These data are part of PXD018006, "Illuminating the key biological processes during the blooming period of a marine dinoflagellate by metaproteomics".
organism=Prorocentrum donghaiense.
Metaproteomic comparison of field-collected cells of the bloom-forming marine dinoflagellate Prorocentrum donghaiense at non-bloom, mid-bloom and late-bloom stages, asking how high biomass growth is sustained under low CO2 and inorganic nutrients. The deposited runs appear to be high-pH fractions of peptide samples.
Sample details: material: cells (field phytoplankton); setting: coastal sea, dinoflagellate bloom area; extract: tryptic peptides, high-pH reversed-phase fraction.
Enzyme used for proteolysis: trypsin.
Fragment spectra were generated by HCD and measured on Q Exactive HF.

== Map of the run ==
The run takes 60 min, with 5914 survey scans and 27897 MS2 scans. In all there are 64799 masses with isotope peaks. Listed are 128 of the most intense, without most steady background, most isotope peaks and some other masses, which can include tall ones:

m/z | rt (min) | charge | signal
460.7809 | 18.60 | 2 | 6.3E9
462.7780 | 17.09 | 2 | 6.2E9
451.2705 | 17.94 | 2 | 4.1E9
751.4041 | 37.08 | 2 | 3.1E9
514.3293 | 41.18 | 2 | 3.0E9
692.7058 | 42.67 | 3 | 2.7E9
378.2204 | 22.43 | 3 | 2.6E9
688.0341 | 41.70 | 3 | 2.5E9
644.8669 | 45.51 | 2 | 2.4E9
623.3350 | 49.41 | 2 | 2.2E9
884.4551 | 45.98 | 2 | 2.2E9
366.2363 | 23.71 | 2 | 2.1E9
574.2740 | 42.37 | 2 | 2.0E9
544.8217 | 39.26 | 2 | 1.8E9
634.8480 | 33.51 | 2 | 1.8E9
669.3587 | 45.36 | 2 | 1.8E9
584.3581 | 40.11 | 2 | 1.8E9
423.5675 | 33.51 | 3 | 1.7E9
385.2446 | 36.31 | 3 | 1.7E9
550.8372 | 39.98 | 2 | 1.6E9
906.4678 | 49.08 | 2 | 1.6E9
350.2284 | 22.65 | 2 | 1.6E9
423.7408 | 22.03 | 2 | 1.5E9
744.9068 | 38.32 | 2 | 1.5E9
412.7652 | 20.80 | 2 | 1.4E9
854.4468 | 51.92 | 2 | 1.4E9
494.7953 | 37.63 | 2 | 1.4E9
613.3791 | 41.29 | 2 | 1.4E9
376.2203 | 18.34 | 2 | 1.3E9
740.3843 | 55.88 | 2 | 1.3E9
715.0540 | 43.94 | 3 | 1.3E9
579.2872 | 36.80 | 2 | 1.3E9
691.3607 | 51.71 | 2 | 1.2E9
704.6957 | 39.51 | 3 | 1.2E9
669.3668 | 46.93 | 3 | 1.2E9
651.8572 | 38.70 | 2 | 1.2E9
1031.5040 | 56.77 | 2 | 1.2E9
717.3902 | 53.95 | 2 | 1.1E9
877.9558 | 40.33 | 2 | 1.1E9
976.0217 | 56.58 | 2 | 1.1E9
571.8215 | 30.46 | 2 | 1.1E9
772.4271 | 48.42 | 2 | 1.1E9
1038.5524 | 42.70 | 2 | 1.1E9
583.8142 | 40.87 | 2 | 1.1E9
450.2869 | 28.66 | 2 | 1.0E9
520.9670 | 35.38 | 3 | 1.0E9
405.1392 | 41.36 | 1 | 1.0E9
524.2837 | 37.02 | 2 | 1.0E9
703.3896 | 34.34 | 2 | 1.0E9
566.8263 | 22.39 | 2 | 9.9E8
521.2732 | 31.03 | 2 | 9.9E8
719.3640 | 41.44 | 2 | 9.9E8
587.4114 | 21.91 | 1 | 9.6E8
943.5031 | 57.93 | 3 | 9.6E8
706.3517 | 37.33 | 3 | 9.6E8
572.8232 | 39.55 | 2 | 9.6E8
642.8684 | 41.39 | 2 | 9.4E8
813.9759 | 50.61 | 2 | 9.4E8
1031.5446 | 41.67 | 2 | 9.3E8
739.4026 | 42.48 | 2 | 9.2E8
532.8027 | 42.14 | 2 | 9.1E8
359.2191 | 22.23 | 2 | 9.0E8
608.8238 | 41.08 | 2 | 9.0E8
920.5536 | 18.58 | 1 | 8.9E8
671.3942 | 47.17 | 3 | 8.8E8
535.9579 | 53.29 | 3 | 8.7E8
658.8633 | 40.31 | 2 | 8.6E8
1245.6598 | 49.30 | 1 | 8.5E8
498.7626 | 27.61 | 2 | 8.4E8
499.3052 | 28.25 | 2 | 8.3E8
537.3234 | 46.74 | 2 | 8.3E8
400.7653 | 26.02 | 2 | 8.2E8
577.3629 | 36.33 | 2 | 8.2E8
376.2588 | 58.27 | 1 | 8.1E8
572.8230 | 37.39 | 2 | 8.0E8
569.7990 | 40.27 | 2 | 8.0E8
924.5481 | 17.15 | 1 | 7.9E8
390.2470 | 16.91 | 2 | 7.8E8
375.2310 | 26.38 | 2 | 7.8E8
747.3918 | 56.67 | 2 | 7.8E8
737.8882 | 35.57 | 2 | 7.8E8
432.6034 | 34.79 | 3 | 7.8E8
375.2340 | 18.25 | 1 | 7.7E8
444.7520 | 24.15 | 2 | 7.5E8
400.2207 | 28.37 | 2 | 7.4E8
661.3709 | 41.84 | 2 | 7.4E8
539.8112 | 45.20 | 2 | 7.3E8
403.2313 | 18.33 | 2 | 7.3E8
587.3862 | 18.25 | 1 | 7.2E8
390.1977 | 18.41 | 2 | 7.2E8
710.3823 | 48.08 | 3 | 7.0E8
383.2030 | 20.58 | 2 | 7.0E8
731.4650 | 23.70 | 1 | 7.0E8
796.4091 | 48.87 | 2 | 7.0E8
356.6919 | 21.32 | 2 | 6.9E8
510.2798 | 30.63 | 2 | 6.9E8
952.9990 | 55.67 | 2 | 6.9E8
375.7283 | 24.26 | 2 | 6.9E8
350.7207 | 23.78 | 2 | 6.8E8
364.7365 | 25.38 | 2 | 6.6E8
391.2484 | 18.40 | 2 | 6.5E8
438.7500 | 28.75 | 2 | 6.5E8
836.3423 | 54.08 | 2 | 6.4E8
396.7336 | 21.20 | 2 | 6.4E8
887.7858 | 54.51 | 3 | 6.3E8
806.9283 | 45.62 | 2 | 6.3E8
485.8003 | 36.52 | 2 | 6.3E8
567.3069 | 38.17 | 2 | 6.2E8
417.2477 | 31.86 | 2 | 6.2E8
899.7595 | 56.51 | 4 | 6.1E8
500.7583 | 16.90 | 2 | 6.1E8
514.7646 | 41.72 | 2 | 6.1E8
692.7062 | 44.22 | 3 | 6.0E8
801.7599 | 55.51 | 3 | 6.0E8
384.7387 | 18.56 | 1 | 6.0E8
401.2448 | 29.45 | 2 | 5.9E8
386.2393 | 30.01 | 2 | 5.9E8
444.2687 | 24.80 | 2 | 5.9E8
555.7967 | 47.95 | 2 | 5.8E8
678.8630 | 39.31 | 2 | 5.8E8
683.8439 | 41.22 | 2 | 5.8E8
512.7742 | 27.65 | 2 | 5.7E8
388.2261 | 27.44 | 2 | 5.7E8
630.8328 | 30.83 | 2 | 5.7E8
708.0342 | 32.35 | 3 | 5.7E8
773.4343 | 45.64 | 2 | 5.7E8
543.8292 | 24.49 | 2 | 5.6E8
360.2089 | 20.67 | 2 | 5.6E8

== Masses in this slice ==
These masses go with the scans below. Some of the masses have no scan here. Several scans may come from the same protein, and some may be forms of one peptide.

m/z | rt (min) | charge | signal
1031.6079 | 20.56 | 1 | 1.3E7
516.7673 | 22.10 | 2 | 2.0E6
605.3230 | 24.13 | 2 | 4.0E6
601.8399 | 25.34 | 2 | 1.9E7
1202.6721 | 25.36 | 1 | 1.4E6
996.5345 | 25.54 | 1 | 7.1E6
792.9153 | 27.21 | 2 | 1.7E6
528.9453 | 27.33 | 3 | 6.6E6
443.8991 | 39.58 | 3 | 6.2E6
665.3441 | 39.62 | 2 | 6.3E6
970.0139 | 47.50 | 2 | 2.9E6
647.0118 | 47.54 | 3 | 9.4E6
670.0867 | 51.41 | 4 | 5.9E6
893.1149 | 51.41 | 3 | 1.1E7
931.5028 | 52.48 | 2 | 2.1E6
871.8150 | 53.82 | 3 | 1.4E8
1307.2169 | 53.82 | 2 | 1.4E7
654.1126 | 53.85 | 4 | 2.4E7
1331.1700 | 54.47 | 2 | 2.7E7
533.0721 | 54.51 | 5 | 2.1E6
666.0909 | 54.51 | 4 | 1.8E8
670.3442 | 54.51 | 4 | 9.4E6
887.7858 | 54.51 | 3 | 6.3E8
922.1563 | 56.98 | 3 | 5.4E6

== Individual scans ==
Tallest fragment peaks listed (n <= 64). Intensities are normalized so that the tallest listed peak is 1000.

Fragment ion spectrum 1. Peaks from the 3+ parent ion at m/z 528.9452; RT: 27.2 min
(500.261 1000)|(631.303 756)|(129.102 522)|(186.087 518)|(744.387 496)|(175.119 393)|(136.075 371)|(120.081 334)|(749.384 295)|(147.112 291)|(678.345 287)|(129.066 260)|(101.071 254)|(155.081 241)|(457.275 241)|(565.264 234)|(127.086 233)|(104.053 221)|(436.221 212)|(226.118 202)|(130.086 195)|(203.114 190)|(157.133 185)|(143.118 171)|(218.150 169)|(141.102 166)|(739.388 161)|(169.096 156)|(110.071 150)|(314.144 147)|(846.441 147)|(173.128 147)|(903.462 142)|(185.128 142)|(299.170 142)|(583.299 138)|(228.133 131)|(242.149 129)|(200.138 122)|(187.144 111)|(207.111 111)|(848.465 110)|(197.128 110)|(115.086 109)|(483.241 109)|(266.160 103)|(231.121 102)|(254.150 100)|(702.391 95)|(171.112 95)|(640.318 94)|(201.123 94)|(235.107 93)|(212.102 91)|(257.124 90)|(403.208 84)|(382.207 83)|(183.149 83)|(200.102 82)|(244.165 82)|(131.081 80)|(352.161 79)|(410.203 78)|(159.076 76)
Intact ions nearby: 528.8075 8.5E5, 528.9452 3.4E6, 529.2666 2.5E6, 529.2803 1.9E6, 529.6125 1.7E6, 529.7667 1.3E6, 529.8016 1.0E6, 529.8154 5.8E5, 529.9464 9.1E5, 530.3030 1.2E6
Fragment ions:
147.11: y1 +K
218.15: y2 +A
436.22: y4 +SM
565.26: y5 +E
678.35: y6 +L
749.38: y7 +A
846.44: y8 +P
903.46: y9 +G
266.16: b2 +KH
583.30: b5 +SVM
739.39: b7 +VG
129.10: y1-H2O
130.09: y1-NH3
200.14: y2-H2O
201.12: y2-NH3
226.12: internal GPA
254.15: internal VGP
104.05: imm(M)
110.07: imm(H)
ID: KHSVMVGPALESMAK, probability 99%
Source protein: Caffeoyl-CoA O-methyltransferase (PCOR1329_LOCUS10927, A0ABN9QDI3, Prorocentrum cordatum)

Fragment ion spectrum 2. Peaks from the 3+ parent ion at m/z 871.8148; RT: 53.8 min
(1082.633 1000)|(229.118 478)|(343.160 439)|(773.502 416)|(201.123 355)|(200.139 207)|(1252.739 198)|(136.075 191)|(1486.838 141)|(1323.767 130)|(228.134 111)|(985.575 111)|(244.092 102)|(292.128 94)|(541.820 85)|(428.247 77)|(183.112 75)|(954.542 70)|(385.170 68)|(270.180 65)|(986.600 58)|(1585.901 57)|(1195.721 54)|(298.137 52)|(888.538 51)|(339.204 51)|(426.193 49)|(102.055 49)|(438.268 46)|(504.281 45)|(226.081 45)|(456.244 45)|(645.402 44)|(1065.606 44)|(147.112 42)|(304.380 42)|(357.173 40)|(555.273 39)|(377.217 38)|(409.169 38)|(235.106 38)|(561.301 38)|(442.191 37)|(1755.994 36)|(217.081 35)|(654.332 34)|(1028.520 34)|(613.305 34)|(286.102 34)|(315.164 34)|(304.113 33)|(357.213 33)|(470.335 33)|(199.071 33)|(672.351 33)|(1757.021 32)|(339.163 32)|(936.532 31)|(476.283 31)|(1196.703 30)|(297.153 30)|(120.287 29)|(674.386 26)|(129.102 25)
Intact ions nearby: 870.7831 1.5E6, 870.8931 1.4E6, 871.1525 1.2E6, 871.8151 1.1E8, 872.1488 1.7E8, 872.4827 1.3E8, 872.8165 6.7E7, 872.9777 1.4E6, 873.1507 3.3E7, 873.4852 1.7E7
Fragment ions: none
ID: none found

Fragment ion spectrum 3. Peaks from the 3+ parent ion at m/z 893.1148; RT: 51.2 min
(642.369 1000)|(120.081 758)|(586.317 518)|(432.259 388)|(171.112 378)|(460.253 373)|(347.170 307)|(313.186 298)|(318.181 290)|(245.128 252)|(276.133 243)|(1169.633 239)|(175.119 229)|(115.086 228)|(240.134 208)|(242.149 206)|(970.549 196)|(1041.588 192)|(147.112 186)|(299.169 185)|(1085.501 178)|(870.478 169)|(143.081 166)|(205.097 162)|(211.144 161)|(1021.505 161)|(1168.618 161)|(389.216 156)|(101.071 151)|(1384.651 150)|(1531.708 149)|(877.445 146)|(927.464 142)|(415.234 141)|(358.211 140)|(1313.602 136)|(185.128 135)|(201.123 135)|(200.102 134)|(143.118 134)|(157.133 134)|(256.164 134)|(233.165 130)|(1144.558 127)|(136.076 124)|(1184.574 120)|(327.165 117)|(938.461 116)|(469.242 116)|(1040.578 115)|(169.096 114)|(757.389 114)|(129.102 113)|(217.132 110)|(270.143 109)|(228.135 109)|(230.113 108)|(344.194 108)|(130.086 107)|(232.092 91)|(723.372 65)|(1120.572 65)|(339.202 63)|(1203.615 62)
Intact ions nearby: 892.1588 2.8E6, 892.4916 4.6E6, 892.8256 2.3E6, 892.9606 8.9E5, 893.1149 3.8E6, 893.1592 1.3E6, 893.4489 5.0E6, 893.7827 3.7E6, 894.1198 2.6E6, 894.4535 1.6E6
Fragment ions:
147.11: y1 +K
586.32: y5
723.37: y6 +H
938.46: y8 +TN
1085.50: y9 +M(ox)
1184.57: y10 +V
1313.60: y11 +E
1384.65: y12 +A
1531.71: y13 +F
143.08: b2 +AA
256.16: b3 +L
313.19: b4 +G
460.25: b5 +F
129.10: y1-H2O
130.09: y1-NH3
1021.51: y9-CH4SO
1120.57: y10-CH4SO
642.37: b7-H2O
115.09: a2
432.26: a5
230.11: internal TGA
232.09: internal SGS
242.15: internal ALG
276.13: internal GAF
318.18: internal LGF
347.17: internal GAFA
389.22: internal ALGF
101.07: imm(Q)
120.08: imm(F)
ID: AALGFISGSLTGAFAEVM(ox)TNHPDQVK, probability 99%
Source protein: a variant or close relative of Mitochondrial carrier protein (PCOR1329_LOCUS9271, A0ABN9QA02, Prorocentrum cordatum)

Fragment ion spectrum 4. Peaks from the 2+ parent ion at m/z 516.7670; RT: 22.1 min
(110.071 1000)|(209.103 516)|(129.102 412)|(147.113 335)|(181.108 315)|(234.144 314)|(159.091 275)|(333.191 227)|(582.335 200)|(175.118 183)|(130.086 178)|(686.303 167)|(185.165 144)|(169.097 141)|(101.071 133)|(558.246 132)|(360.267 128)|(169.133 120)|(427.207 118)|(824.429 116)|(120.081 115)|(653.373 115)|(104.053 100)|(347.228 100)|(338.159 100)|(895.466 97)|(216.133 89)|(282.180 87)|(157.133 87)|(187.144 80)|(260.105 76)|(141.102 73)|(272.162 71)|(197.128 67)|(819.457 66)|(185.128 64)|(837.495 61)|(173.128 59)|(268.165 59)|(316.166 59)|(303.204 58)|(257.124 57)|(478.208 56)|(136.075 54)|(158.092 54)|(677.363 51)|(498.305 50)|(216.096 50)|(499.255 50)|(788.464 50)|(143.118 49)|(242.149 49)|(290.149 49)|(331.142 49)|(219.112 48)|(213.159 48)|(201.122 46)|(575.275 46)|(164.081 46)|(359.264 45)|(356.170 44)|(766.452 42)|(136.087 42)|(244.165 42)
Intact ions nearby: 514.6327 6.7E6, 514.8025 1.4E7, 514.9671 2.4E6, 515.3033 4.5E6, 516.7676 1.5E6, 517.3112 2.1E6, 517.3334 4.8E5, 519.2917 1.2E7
Fragment ions:
147.11: y1 +K
234.14: y2 +S
347.23: y3 +I
677.36: y6 +AMQ
824.43: y7 +F
895.47: y8 +A
209.10: b2 +HA
356.17: b3 +F
427.21: b4 +A
558.25: b5 +M
686.30: b6 +Q
129.10: y1-H2O
130.09: y1-NH3
216.13: y2-H2O
338.16: b3-H2O
181.11: a2
173.13: internal IS-CO
201.12: internal IS
219.11: internal AF
242.15: internal QI
260.11: internal MQ
290.15: internal AFA
331.14: internal AMQ
478.21: internal FAMQ
101.07: imm(Q)
104.05: imm(M)
110.07: imm(H)
120.08: imm(F)
ID: HAFAMQISK, probability 99%
Source protein: RanBP2-type domain-containing protein (PCOR1329_LOCUS102, A0ABN9P6J7, Prorocentrum cordatum)

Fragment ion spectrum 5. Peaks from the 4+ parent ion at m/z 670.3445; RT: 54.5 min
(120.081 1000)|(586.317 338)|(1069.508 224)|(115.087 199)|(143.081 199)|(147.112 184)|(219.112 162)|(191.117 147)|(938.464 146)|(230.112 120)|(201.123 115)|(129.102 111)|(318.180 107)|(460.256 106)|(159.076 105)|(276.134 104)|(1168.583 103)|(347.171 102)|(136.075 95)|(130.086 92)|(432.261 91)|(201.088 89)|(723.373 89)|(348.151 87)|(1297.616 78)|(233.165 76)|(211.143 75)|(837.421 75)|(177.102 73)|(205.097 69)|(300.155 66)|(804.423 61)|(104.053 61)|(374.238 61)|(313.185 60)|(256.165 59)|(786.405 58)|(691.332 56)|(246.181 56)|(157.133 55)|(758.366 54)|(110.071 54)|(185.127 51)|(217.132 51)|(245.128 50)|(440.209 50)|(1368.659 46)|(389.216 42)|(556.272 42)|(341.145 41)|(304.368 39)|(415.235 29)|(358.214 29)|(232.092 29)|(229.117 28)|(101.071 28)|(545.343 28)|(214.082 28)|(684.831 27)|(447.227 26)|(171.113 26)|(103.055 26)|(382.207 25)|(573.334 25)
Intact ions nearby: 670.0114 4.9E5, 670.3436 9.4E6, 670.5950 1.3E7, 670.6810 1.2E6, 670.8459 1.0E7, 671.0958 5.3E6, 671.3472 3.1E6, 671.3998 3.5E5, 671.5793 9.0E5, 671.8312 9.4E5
Fragment ions:
147.11: y1 +K
246.18: y2 +V
374.24: y3 +Q
586.32: y5 +PD
723.37: y6 +H
837.42: y7 +N
938.46: y8 +T
1069.51: y9 +M
1168.58: y10 +V
1297.62: y11 +E
1368.66: y12 +A
684.83: y12^2
758.37: y13^2 +F
159.08: b2 +AS
129.10: y1-H2O
130.09: y1-NH3
171.11: internal LG
177.10: internal GF-CO
191.12: internal AF-CO
201.09: internal AE
201.12: internal SL
205.10: internal GF
214.08: internal SGS-H2O
219.11: internal AF
229.12: internal EV
230.11: internal TGA
232.09: internal SGS
276.13: internal GAF
300.16: internal AEV
318.18: internal LGF
341.15: internal PDQ
347.17: internal GAFA
101.07: imm(Q)
104.05: imm(M)
110.07: imm(H)
120.08: imm(F)
ID: ASLGFISGSLTGAFAEVMTNHPDQVK via the M+1 peak, probability 75%; else AALGFISGSLTGAFAEVM(ox)TNHPDQVK via the M+1 peak, probability 10%
The fragments do not clearly separate these candidates.

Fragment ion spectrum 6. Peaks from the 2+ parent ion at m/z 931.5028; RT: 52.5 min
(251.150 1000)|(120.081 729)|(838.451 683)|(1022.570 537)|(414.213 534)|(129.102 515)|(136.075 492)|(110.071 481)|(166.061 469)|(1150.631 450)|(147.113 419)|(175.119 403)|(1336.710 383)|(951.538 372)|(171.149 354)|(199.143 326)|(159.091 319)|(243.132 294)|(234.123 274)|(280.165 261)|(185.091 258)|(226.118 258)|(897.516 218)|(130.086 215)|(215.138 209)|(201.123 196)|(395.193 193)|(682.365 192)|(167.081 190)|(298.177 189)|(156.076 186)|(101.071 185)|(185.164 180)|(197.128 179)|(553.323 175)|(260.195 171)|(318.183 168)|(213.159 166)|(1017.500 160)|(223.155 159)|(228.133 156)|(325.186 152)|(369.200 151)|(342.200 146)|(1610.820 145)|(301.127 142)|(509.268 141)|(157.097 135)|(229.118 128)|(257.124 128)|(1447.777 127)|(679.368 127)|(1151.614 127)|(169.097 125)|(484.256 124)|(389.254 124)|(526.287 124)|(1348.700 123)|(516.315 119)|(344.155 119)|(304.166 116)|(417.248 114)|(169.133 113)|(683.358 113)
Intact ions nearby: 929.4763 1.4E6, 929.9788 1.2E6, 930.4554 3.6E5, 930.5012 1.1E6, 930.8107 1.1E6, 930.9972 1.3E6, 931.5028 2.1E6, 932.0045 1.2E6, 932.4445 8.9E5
Fragment ions:
175.12: y1 +R
369.20: y3 +GH
553.32: y5 +AL
682.37: y6 +E
838.45: y8 +GV
951.54: y9 +L
1022.57: y10 +A
1150.63: y11 +Q
1336.71: y12 +W
229.12: b2 +ID
526.29: b5 +PSL
395.19: b4-H2O
201.12: a2
298.18: a3
484.26: internal PSLW
101.07: imm(Q)
110.07: imm(H)
159.09: imm(W)
ID: IDPSLWQALGVEALGHR, probability 99%
Source protein: C3H1-type domain-containing protein (PCOR1329_LOCUS49703, A0ABN9UNQ8, Prorocentrum cordatum)

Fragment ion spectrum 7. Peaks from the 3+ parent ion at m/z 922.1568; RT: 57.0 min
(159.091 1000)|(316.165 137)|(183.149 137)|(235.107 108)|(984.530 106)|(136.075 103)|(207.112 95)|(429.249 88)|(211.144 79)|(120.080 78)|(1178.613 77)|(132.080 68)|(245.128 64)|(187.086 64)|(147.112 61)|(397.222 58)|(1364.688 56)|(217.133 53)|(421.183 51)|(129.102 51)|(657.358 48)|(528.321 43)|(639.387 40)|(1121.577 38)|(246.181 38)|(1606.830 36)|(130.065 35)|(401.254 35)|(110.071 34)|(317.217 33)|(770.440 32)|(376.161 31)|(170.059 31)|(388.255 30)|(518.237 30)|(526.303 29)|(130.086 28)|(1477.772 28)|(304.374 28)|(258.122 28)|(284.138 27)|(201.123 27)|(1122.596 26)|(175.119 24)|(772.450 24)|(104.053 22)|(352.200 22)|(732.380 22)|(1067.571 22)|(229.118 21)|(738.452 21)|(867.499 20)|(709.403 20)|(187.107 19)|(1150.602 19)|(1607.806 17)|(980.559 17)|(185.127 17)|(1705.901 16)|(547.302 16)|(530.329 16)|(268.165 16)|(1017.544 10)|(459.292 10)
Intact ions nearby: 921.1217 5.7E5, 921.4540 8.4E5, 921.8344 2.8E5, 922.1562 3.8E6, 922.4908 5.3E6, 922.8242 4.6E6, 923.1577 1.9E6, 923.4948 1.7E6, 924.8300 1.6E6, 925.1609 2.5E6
Fragment ions: none
ID: no confident match

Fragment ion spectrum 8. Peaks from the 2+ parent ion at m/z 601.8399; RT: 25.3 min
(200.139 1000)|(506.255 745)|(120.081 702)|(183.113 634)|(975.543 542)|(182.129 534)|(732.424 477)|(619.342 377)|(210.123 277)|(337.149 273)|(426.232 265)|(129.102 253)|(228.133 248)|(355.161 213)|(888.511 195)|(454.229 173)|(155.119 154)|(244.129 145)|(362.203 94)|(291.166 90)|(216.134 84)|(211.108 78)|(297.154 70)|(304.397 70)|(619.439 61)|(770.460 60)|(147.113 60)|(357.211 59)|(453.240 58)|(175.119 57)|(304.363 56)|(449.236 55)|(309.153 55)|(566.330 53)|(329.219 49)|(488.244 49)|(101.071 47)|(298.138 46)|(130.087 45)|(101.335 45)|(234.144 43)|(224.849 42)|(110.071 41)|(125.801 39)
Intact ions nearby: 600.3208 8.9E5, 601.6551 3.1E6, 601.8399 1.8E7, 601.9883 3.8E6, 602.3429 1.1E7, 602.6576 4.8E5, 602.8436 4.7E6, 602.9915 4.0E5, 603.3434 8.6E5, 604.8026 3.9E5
Fragment ions:
147.11: y1 +K
234.14: y2 +S
291.17: y3 +G
362.20: y4 +A
449.24: y5 +S
506.26: y6 +G
619.34: y7 +I
732.42: y8 +L
888.51: y10 +GV
975.54: y11 +S
228.13: b2 +QV
129.10: y1-H2O
130.09: y1-NH3
216.13: y2-H2O
488.24: y6-H2O
210.12: b2-H2O
211.11: b2-NH3
297.15: b3-H2O
298.14: b3-NH3
355.16: b4-NH3
453.24: b5-H2O
454.23: b5-NH3
566.33: b6-H2O
101.07: a1
200.14: a2
244.13: internal VSG
357.21: internal SGVL
ID: QVSGVLIGSAGSK, probability 99%
Source protein: K Homology domain-containing protein (PCOR1329_LOCUS6105, A0ABN9PUG9, Prorocentrum cordatum)

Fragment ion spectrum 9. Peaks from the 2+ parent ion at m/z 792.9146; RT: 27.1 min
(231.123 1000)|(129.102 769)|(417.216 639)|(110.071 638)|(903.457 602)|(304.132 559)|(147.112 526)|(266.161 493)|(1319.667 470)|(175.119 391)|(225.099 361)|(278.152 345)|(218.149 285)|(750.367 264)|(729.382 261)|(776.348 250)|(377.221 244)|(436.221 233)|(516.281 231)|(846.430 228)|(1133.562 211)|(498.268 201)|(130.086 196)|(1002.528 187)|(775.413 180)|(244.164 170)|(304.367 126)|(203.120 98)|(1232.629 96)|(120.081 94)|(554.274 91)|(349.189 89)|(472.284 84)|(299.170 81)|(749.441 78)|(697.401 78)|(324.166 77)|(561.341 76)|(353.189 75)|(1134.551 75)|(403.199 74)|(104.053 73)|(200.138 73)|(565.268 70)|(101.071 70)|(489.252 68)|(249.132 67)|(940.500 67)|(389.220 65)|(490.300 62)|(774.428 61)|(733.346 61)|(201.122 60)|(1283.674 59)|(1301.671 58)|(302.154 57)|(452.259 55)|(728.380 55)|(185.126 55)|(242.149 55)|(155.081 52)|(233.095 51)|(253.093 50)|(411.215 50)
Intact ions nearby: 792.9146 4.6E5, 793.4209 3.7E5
Same neutral mass as scan 1, at another charge and at about the same time. Recurring here: that scan's b2, y1, y2, y4, y5, y8 and y9.
Fragment ions:
147.11: y1 +K
218.15: y2 +A
349.19: y3 +M
436.22: y4 +S
565.27: y5 +E
846.43: y8 +PAL
903.46: y9 +G
1002.53: y10 +V
1133.56: y11 +M
1232.63: y12 +V
1319.67: y13 +S
266.16: b2 +KH
353.19: b3 +S
452.26: b4 +V
129.10: y1-H2O
130.09: y1-NH3
200.14: y2-H2O
201.12: y2-NH3
1301.67: y13-H2O
249.13: b2-NH3
324.17: internal HSV
417.22: internal SVMV
104.05: imm(M)
110.07: imm(H)
ID: KHSVMVGPALESMAK, probability 99%
Source protein: Caffeoyl-CoA O-methyltransferase (PCOR1329_LOCUS10927, A0ABN9QDI3, Prorocentrum cordatum)

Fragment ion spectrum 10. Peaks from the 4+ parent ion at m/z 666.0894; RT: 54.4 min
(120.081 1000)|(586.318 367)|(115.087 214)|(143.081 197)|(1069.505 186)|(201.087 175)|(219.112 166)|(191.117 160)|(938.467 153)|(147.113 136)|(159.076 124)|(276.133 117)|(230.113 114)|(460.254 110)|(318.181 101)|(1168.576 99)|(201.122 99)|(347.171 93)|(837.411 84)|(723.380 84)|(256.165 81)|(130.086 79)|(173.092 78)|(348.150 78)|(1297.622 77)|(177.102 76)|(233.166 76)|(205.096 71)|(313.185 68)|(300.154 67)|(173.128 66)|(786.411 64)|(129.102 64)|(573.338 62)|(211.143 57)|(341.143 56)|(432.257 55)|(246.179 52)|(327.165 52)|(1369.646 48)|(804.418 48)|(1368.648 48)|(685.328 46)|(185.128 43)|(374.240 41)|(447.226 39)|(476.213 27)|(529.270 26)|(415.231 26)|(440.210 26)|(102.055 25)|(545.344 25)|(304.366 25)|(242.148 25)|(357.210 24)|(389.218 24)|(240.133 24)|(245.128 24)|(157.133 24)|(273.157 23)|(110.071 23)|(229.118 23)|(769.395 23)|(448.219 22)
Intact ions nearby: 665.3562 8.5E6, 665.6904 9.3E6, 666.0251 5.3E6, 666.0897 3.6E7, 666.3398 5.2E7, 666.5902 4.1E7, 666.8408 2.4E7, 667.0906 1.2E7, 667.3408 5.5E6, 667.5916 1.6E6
Relative to scan 3, the neutral mass is about 15.99 Da lighter. Recurring here: scan 3's b2, b3, b4, b5, y1, y5, y6 and y8. Moved by the same mass: scan 3's y9 to 1069.51, y10 to 1168.58, y11 to 1297.62, y12 to 1368.65.
Fragment ions:
147.11: y1 +K
246.18: y2 +V
374.24: y3 +Q
586.32: y5 +PD
723.38: y6 +H
837.41: y7 +N
938.47: y8 +T
1069.51: y9 +M
1168.58: y10 +V
1297.62: y11 +E
1368.65: y12 +A
143.08: b2 +AA
256.17: b3 +L
313.19: b4 +G
460.25: b5 +F
573.34: b6 +I
804.42: b9 +SGS
129.10: y1-H2O
130.09: y1-NH3
357.21: y3-NH3
786.41: b9-H2O
115.09: a2
432.26: a5
545.34: a6
157.13: internal AL-CO
159.08: internal TG
173.09: internal AE-CO
173.13: internal IS-CO
177.10: internal GF-CO
185.13: internal AL
191.12: internal AF-CO
201.09: internal AE
201.12: internal IS
205.10: internal GF
219.11: internal AF
229.12: internal EV
230.11: internal TGA
242.15: internal ALG
276.13: internal GAF
300.15: internal AEV
318.18: internal LGF
341.14: internal PDQ
347.17: internal GAFA
389.22: internal ALGF
440.21: internal PDQV
102.06: imm(E)
110.07: imm(H)
120.08: imm(F)
1369.65: y12+i
ID: AALGFISGSLTGAFAEVMTNHPDQVK, probability 99%
Source protein: a variant or close relative of Mitochondrial carrier protein (PCOR1329_LOCUS9271, A0ABN9QA02, Prorocentrum cordatum)

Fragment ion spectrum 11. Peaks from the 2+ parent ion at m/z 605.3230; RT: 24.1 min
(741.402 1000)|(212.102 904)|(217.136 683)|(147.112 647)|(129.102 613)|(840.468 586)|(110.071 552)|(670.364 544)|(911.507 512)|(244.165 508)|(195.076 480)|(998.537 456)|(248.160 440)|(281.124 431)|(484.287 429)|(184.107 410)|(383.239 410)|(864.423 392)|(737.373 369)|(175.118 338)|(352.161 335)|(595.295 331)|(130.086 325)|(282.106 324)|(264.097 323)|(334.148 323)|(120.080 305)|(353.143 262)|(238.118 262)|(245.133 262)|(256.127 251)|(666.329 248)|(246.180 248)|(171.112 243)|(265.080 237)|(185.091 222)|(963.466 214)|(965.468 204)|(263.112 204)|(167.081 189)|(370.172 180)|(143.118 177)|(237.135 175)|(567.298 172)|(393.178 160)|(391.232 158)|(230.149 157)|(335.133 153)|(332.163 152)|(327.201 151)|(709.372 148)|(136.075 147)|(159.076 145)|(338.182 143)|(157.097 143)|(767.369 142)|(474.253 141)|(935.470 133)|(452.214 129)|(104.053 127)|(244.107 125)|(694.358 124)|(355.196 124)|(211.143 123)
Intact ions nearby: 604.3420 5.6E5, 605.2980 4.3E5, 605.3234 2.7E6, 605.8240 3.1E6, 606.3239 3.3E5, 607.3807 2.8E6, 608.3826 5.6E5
Fragment ions:
147.11: y1 +K
246.18: y2 +V
383.24: y3 +H
484.29: y4 +T
670.36: y5 +W
741.40: y6 +A
840.47: y7 +V
911.51: y8 +A
998.54: y9 +S
212.10: b2 +NP
370.17: b4 +SA
129.10: y1-H2O
130.09: y1-NH3
195.08: b2-NH3
281.12: b3-H2O
282.11: b3-NH3
352.16: b4-H2O
353.14: b4-NH3
452.21: b5-NH3
184.11: a2
143.12: internal AV-CO
157.10: internal PS-CO
159.08: internal SA
167.08: internal PS-H2O
171.11: internal AV
185.09: internal PS
237.14: internal HV
238.12: internal PSA-H2O
256.13: internal PSA
338.18: internal THV
355.20: internal PSAV
110.07: imm(H)
ID: NPSAVAWTHVK, probability 99%
Source protein: Uncharacterized protein (PCOR1329_LOCUS67378, A0ABN9WHF3, Prorocentrum cordatum)

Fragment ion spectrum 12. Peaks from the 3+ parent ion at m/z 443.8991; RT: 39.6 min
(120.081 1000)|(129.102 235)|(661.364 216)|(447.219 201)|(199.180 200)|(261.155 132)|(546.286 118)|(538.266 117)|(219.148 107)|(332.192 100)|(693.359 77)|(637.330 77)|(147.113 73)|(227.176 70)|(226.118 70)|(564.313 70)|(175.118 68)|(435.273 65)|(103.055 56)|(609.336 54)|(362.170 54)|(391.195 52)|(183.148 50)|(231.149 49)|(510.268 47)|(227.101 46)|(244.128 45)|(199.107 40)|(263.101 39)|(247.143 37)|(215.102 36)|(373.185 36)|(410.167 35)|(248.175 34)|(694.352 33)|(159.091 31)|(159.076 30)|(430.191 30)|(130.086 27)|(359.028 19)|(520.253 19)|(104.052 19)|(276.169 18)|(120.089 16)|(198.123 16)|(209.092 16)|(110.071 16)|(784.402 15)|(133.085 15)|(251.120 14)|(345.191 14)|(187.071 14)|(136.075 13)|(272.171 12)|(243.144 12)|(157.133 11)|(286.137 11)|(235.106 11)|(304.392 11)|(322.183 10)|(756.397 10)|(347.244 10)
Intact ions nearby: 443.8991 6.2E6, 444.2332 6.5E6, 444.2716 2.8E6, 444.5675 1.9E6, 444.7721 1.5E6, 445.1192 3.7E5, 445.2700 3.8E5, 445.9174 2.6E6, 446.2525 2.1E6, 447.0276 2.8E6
Fragment ions:
147.11: y1 +K
261.16: y2 +N
332.19: y3 +A
447.22: y4 +D
546.29: y5 +V
693.36: y6 +F
276.17: b2 +KF
391.20: b3 +D
538.27: b4 +F
637.33: b5 +V
784.40: b6 +F
129.10: y1-H2O
130.09: y1-NH3
243.14: y2-H2O
244.13: y2-NH3
430.19: y4-NH3
373.19: b3-H2O
520.25: b4-H2O
248.18: a2
510.27: a4
609.34: a5
159.08: internal DA-CO
187.07: internal DA
215.10: internal VD
219.15: internal FV-CO
235.11: internal FD-CO
247.14: internal FV
263.10: internal FD
286.14: internal VDA
362.17: internal DFV
410.17: internal FDF
120.08: imm(F)
ID: KFDFVFVDANK, probability 99%
Source protein: Caffeoyl-CoA O-methyltransferase (PCOR1329_LOCUS10927, A0ABN9QDI3, Prorocentrum cordatum)

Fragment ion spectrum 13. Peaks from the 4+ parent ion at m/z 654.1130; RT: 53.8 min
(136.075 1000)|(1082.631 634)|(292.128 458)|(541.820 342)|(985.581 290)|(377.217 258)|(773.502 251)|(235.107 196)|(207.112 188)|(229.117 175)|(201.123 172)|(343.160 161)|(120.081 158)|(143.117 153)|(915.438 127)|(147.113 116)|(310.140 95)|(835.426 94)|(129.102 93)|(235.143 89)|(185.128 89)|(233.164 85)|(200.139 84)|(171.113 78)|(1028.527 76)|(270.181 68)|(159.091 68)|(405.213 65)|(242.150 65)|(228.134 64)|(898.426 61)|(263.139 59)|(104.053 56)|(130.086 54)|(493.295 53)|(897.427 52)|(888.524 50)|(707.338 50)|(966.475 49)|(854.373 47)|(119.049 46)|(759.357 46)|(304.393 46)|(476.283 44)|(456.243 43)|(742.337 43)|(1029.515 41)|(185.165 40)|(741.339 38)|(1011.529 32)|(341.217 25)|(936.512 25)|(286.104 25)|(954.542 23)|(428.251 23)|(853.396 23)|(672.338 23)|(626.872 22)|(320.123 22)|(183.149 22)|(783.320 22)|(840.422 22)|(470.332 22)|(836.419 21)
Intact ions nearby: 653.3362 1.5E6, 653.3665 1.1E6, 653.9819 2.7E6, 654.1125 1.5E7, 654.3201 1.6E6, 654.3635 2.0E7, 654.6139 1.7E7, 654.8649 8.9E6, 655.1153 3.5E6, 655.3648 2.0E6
Fragment ions: none
ID: unassigned

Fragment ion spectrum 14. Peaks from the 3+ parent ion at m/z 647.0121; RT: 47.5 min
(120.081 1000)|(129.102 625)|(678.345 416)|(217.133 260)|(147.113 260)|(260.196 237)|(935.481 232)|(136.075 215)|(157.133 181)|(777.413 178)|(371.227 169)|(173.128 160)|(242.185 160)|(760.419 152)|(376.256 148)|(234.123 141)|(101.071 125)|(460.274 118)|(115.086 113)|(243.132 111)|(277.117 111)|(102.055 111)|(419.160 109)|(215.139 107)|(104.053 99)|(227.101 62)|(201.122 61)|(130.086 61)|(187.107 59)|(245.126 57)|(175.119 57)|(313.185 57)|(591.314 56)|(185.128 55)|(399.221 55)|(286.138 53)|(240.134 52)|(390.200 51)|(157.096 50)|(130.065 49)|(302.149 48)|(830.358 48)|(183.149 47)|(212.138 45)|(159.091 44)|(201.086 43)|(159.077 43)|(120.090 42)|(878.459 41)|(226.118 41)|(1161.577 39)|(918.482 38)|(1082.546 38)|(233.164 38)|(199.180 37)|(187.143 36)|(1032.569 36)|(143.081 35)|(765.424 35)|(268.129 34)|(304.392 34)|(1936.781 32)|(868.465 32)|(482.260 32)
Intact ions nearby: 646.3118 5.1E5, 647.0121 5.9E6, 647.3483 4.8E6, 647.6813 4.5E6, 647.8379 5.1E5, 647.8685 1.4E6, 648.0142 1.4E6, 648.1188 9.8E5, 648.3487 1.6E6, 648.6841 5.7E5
Fragment ions:
147.11: y1 +K
260.20: y2 +I
460.27: y4 +AE
591.31: y5 +M
678.35: y6 +S
777.41: y7 +V
878.46: y8 +T
935.48: y9 +G
1082.55: y10 +F
242.19: b2 +LK
371.23: b3 +E
760.42: b6 +LFE
129.10: y1-H2O
130.09: y1-NH3
159.08: internal GT
173.13: internal TV-CO
187.11: internal VS
201.09: internal AE
201.12: internal TV
215.14: internal EL-CO
217.13: internal PF-CO
227.10: internal EP
243.13: internal EL
245.13: internal PF
277.12: internal FE
302.15: internal PFG
390.20: internal ELF
419.16: internal SMAE
102.06: imm(E)
104.05: imm(M)
120.08: imm(F)
ID: LKELFEPFGTVSMAEIK, probability 99%
Source protein: RRM domain-containing protein (PCOR1329_LOCUS2930, A0ABN9PKU2, Prorocentrum cordatum)

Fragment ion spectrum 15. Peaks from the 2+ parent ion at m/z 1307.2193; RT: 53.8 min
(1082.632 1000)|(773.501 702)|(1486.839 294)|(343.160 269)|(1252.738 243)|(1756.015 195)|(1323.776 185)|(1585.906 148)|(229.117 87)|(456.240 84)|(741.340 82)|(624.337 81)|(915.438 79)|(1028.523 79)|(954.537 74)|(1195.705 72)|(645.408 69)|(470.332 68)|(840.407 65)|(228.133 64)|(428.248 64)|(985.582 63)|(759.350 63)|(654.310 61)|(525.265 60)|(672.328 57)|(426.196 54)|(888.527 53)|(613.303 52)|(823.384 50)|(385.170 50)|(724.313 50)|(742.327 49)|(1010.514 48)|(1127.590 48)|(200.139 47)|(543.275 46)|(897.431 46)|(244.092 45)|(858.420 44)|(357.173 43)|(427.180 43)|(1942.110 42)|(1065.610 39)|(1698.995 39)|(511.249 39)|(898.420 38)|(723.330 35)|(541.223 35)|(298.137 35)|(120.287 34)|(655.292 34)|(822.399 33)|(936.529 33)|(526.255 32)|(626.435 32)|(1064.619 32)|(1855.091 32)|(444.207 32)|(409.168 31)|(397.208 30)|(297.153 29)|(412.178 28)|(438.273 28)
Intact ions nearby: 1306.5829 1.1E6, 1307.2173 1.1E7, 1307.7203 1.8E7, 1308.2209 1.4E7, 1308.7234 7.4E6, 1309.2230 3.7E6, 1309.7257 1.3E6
Fragment ions: none
ID: unidentified

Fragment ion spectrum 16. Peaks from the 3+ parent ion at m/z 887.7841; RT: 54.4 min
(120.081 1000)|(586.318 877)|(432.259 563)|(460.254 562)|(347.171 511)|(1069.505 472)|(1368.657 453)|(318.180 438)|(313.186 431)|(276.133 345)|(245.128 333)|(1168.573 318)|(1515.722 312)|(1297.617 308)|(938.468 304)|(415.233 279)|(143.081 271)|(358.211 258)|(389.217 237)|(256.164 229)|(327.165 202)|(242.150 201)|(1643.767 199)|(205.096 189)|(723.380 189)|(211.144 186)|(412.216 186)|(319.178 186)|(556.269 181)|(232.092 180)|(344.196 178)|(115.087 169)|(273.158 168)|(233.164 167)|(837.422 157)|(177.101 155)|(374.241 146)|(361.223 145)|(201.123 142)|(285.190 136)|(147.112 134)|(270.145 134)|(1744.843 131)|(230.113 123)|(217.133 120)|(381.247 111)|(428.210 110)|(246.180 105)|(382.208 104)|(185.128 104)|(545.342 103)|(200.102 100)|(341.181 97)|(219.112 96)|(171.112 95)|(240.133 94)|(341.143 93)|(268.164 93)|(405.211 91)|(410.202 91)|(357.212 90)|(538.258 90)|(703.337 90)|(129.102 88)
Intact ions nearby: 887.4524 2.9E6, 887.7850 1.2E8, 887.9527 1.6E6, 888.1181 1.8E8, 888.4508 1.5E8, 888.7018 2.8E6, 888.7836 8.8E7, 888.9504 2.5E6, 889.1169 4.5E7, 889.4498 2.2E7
Same neutral mass as scan 10, at another charge and at about the same time. Shared peaks include that scan's y5, y6, y7, y8, y9, y10, y11 and y12.
Fragment ions:
147.11: y1 +K
246.18: y2 +V
374.24: y3 +Q
586.32: y5 +PD
723.38: y6 +H
837.42: y7 +N
938.47: y8 +T
1069.51: y9 +M
1168.57: y10 +V
1297.62: y11 +E
1368.66: y12 +A
1515.72: y13 +F
1643.77: y15 +GA
1744.84: y16 +T
143.08: b2 +AA
256.16: b3 +L
313.19: b4 +G
460.25: b5 +F
129.10: y1-H2O
357.21: y3-NH3
410.20: y7-H2O^2
115.09: a2
285.19: a4
432.26: a5
171.11: internal LG
177.10: internal GF-CO
185.13: internal AL
201.12: internal IS
205.10: internal GF
219.11: internal AF
230.11: internal TGA
232.09: internal SGS
242.15: internal ALG
276.13: internal GAF
318.18: internal LGF
341.14: internal PDQ
347.17: internal GAFA
389.22: internal ALGF
405.21: internal GFIS
120.08: imm(F)
ID: AALGFISGSLTGAFAEVMTNHPDQVK, probability 99%
Source protein: a variant or close relative of Mitochondrial carrier protein (PCOR1329_LOCUS9271, A0ABN9QA02, Prorocentrum cordatum)

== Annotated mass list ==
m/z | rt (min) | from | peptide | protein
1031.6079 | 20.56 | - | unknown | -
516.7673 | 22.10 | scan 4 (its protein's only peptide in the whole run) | HAFAMQISK | RanBP2-type domain-containing protein (A0ABN9P6J7) (rests on one peptide)
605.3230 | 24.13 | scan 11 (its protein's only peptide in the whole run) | NPSAVAWTHVK | Uncharacterized protein (A0ABN9WHF3) (rests on one peptide)
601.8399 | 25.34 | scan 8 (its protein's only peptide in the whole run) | QVSGVLIGSAGSK | K Homology domain-containing protein (A0ABN9PUG9) (rests on one peptide)
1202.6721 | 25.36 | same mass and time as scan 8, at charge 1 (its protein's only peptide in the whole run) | QVSGVLIGSAGSK | K Homology domain-containing protein (A0ABN9PUG9) (rests on one peptide)
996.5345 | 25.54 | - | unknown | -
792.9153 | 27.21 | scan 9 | KHSVMVGPALESMAK | Caffeoyl-CoA O-methyltransferase (A0ABN9QDI3)
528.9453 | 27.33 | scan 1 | KHSVMVGPALESMAK | Caffeoyl-CoA O-methyltransferase (A0ABN9QDI3)
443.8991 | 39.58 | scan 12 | KFDFVFVDANK | Caffeoyl-CoA O-methyltransferase (A0ABN9QDI3)
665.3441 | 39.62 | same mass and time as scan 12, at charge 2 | KFDFVFVDANK | Caffeoyl-CoA O-methyltransferase (A0ABN9QDI3)
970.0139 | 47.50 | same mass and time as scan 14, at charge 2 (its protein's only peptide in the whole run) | LKELFEPFGTVSMAEIK | RRM domain-containing protein (A0ABN9PKU2) (rests on one peptide)
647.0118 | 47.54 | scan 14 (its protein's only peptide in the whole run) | LKELFEPFGTVSMAEIK | RRM domain-containing protein (A0ABN9PKU2) (rests on one peptide)
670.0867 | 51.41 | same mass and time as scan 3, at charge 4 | AALGFISGSLTGAFAEVM(ox)TNHPDQVK | a variant or close relative of Mitochondrial carrier protein (A0ABN9QA02)
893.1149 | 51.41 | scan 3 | AALGFISGSLTGAFAEVM(ox)TNHPDQVK | a variant or close relative of Mitochondrial carrier protein (A0ABN9QA02)
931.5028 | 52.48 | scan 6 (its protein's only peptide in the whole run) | IDPSLWQALGVEALGHR | C3H1-type domain-containing protein (A0ABN9UNQ8) (rests on one peptide)
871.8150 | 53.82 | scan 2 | unknown | -
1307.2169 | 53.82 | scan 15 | unknown | -
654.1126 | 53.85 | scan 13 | unknown | -
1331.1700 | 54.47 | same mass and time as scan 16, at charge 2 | AALGFISGSLTGAFAEVMTNHPDQVK | a variant or close relative of Mitochondrial carrier protein (A0ABN9QA02)
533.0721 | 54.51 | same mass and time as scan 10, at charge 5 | AALGFISGSLTGAFAEVMTNHPDQVK | a variant or close relative of Mitochondrial carrier protein (A0ABN9QA02)
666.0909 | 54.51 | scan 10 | AALGFISGSLTGAFAEVMTNHPDQVK | a variant or close relative of Mitochondrial carrier protein (A0ABN9QA02)
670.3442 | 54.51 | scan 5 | ASLGFISGSLTGAFAEVMTNHPDQVK via the M+1 peak (uncertain) | -
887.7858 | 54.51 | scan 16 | AALGFISGSLTGAFAEVMTNHPDQVK | a variant or close relative of Mitochondrial carrier protein (A0ABN9QA02)
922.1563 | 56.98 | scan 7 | unknown | -

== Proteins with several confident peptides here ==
- Scans 1, 9 and 12: 2 peptides of Caffeoyl-CoA O-methyltransferase (PCOR1329_LOCUS10927, A0ABN9QDI3, Prorocentrum cordatum). These scans cover residues 223-237 and 243-253 of its 335 residues.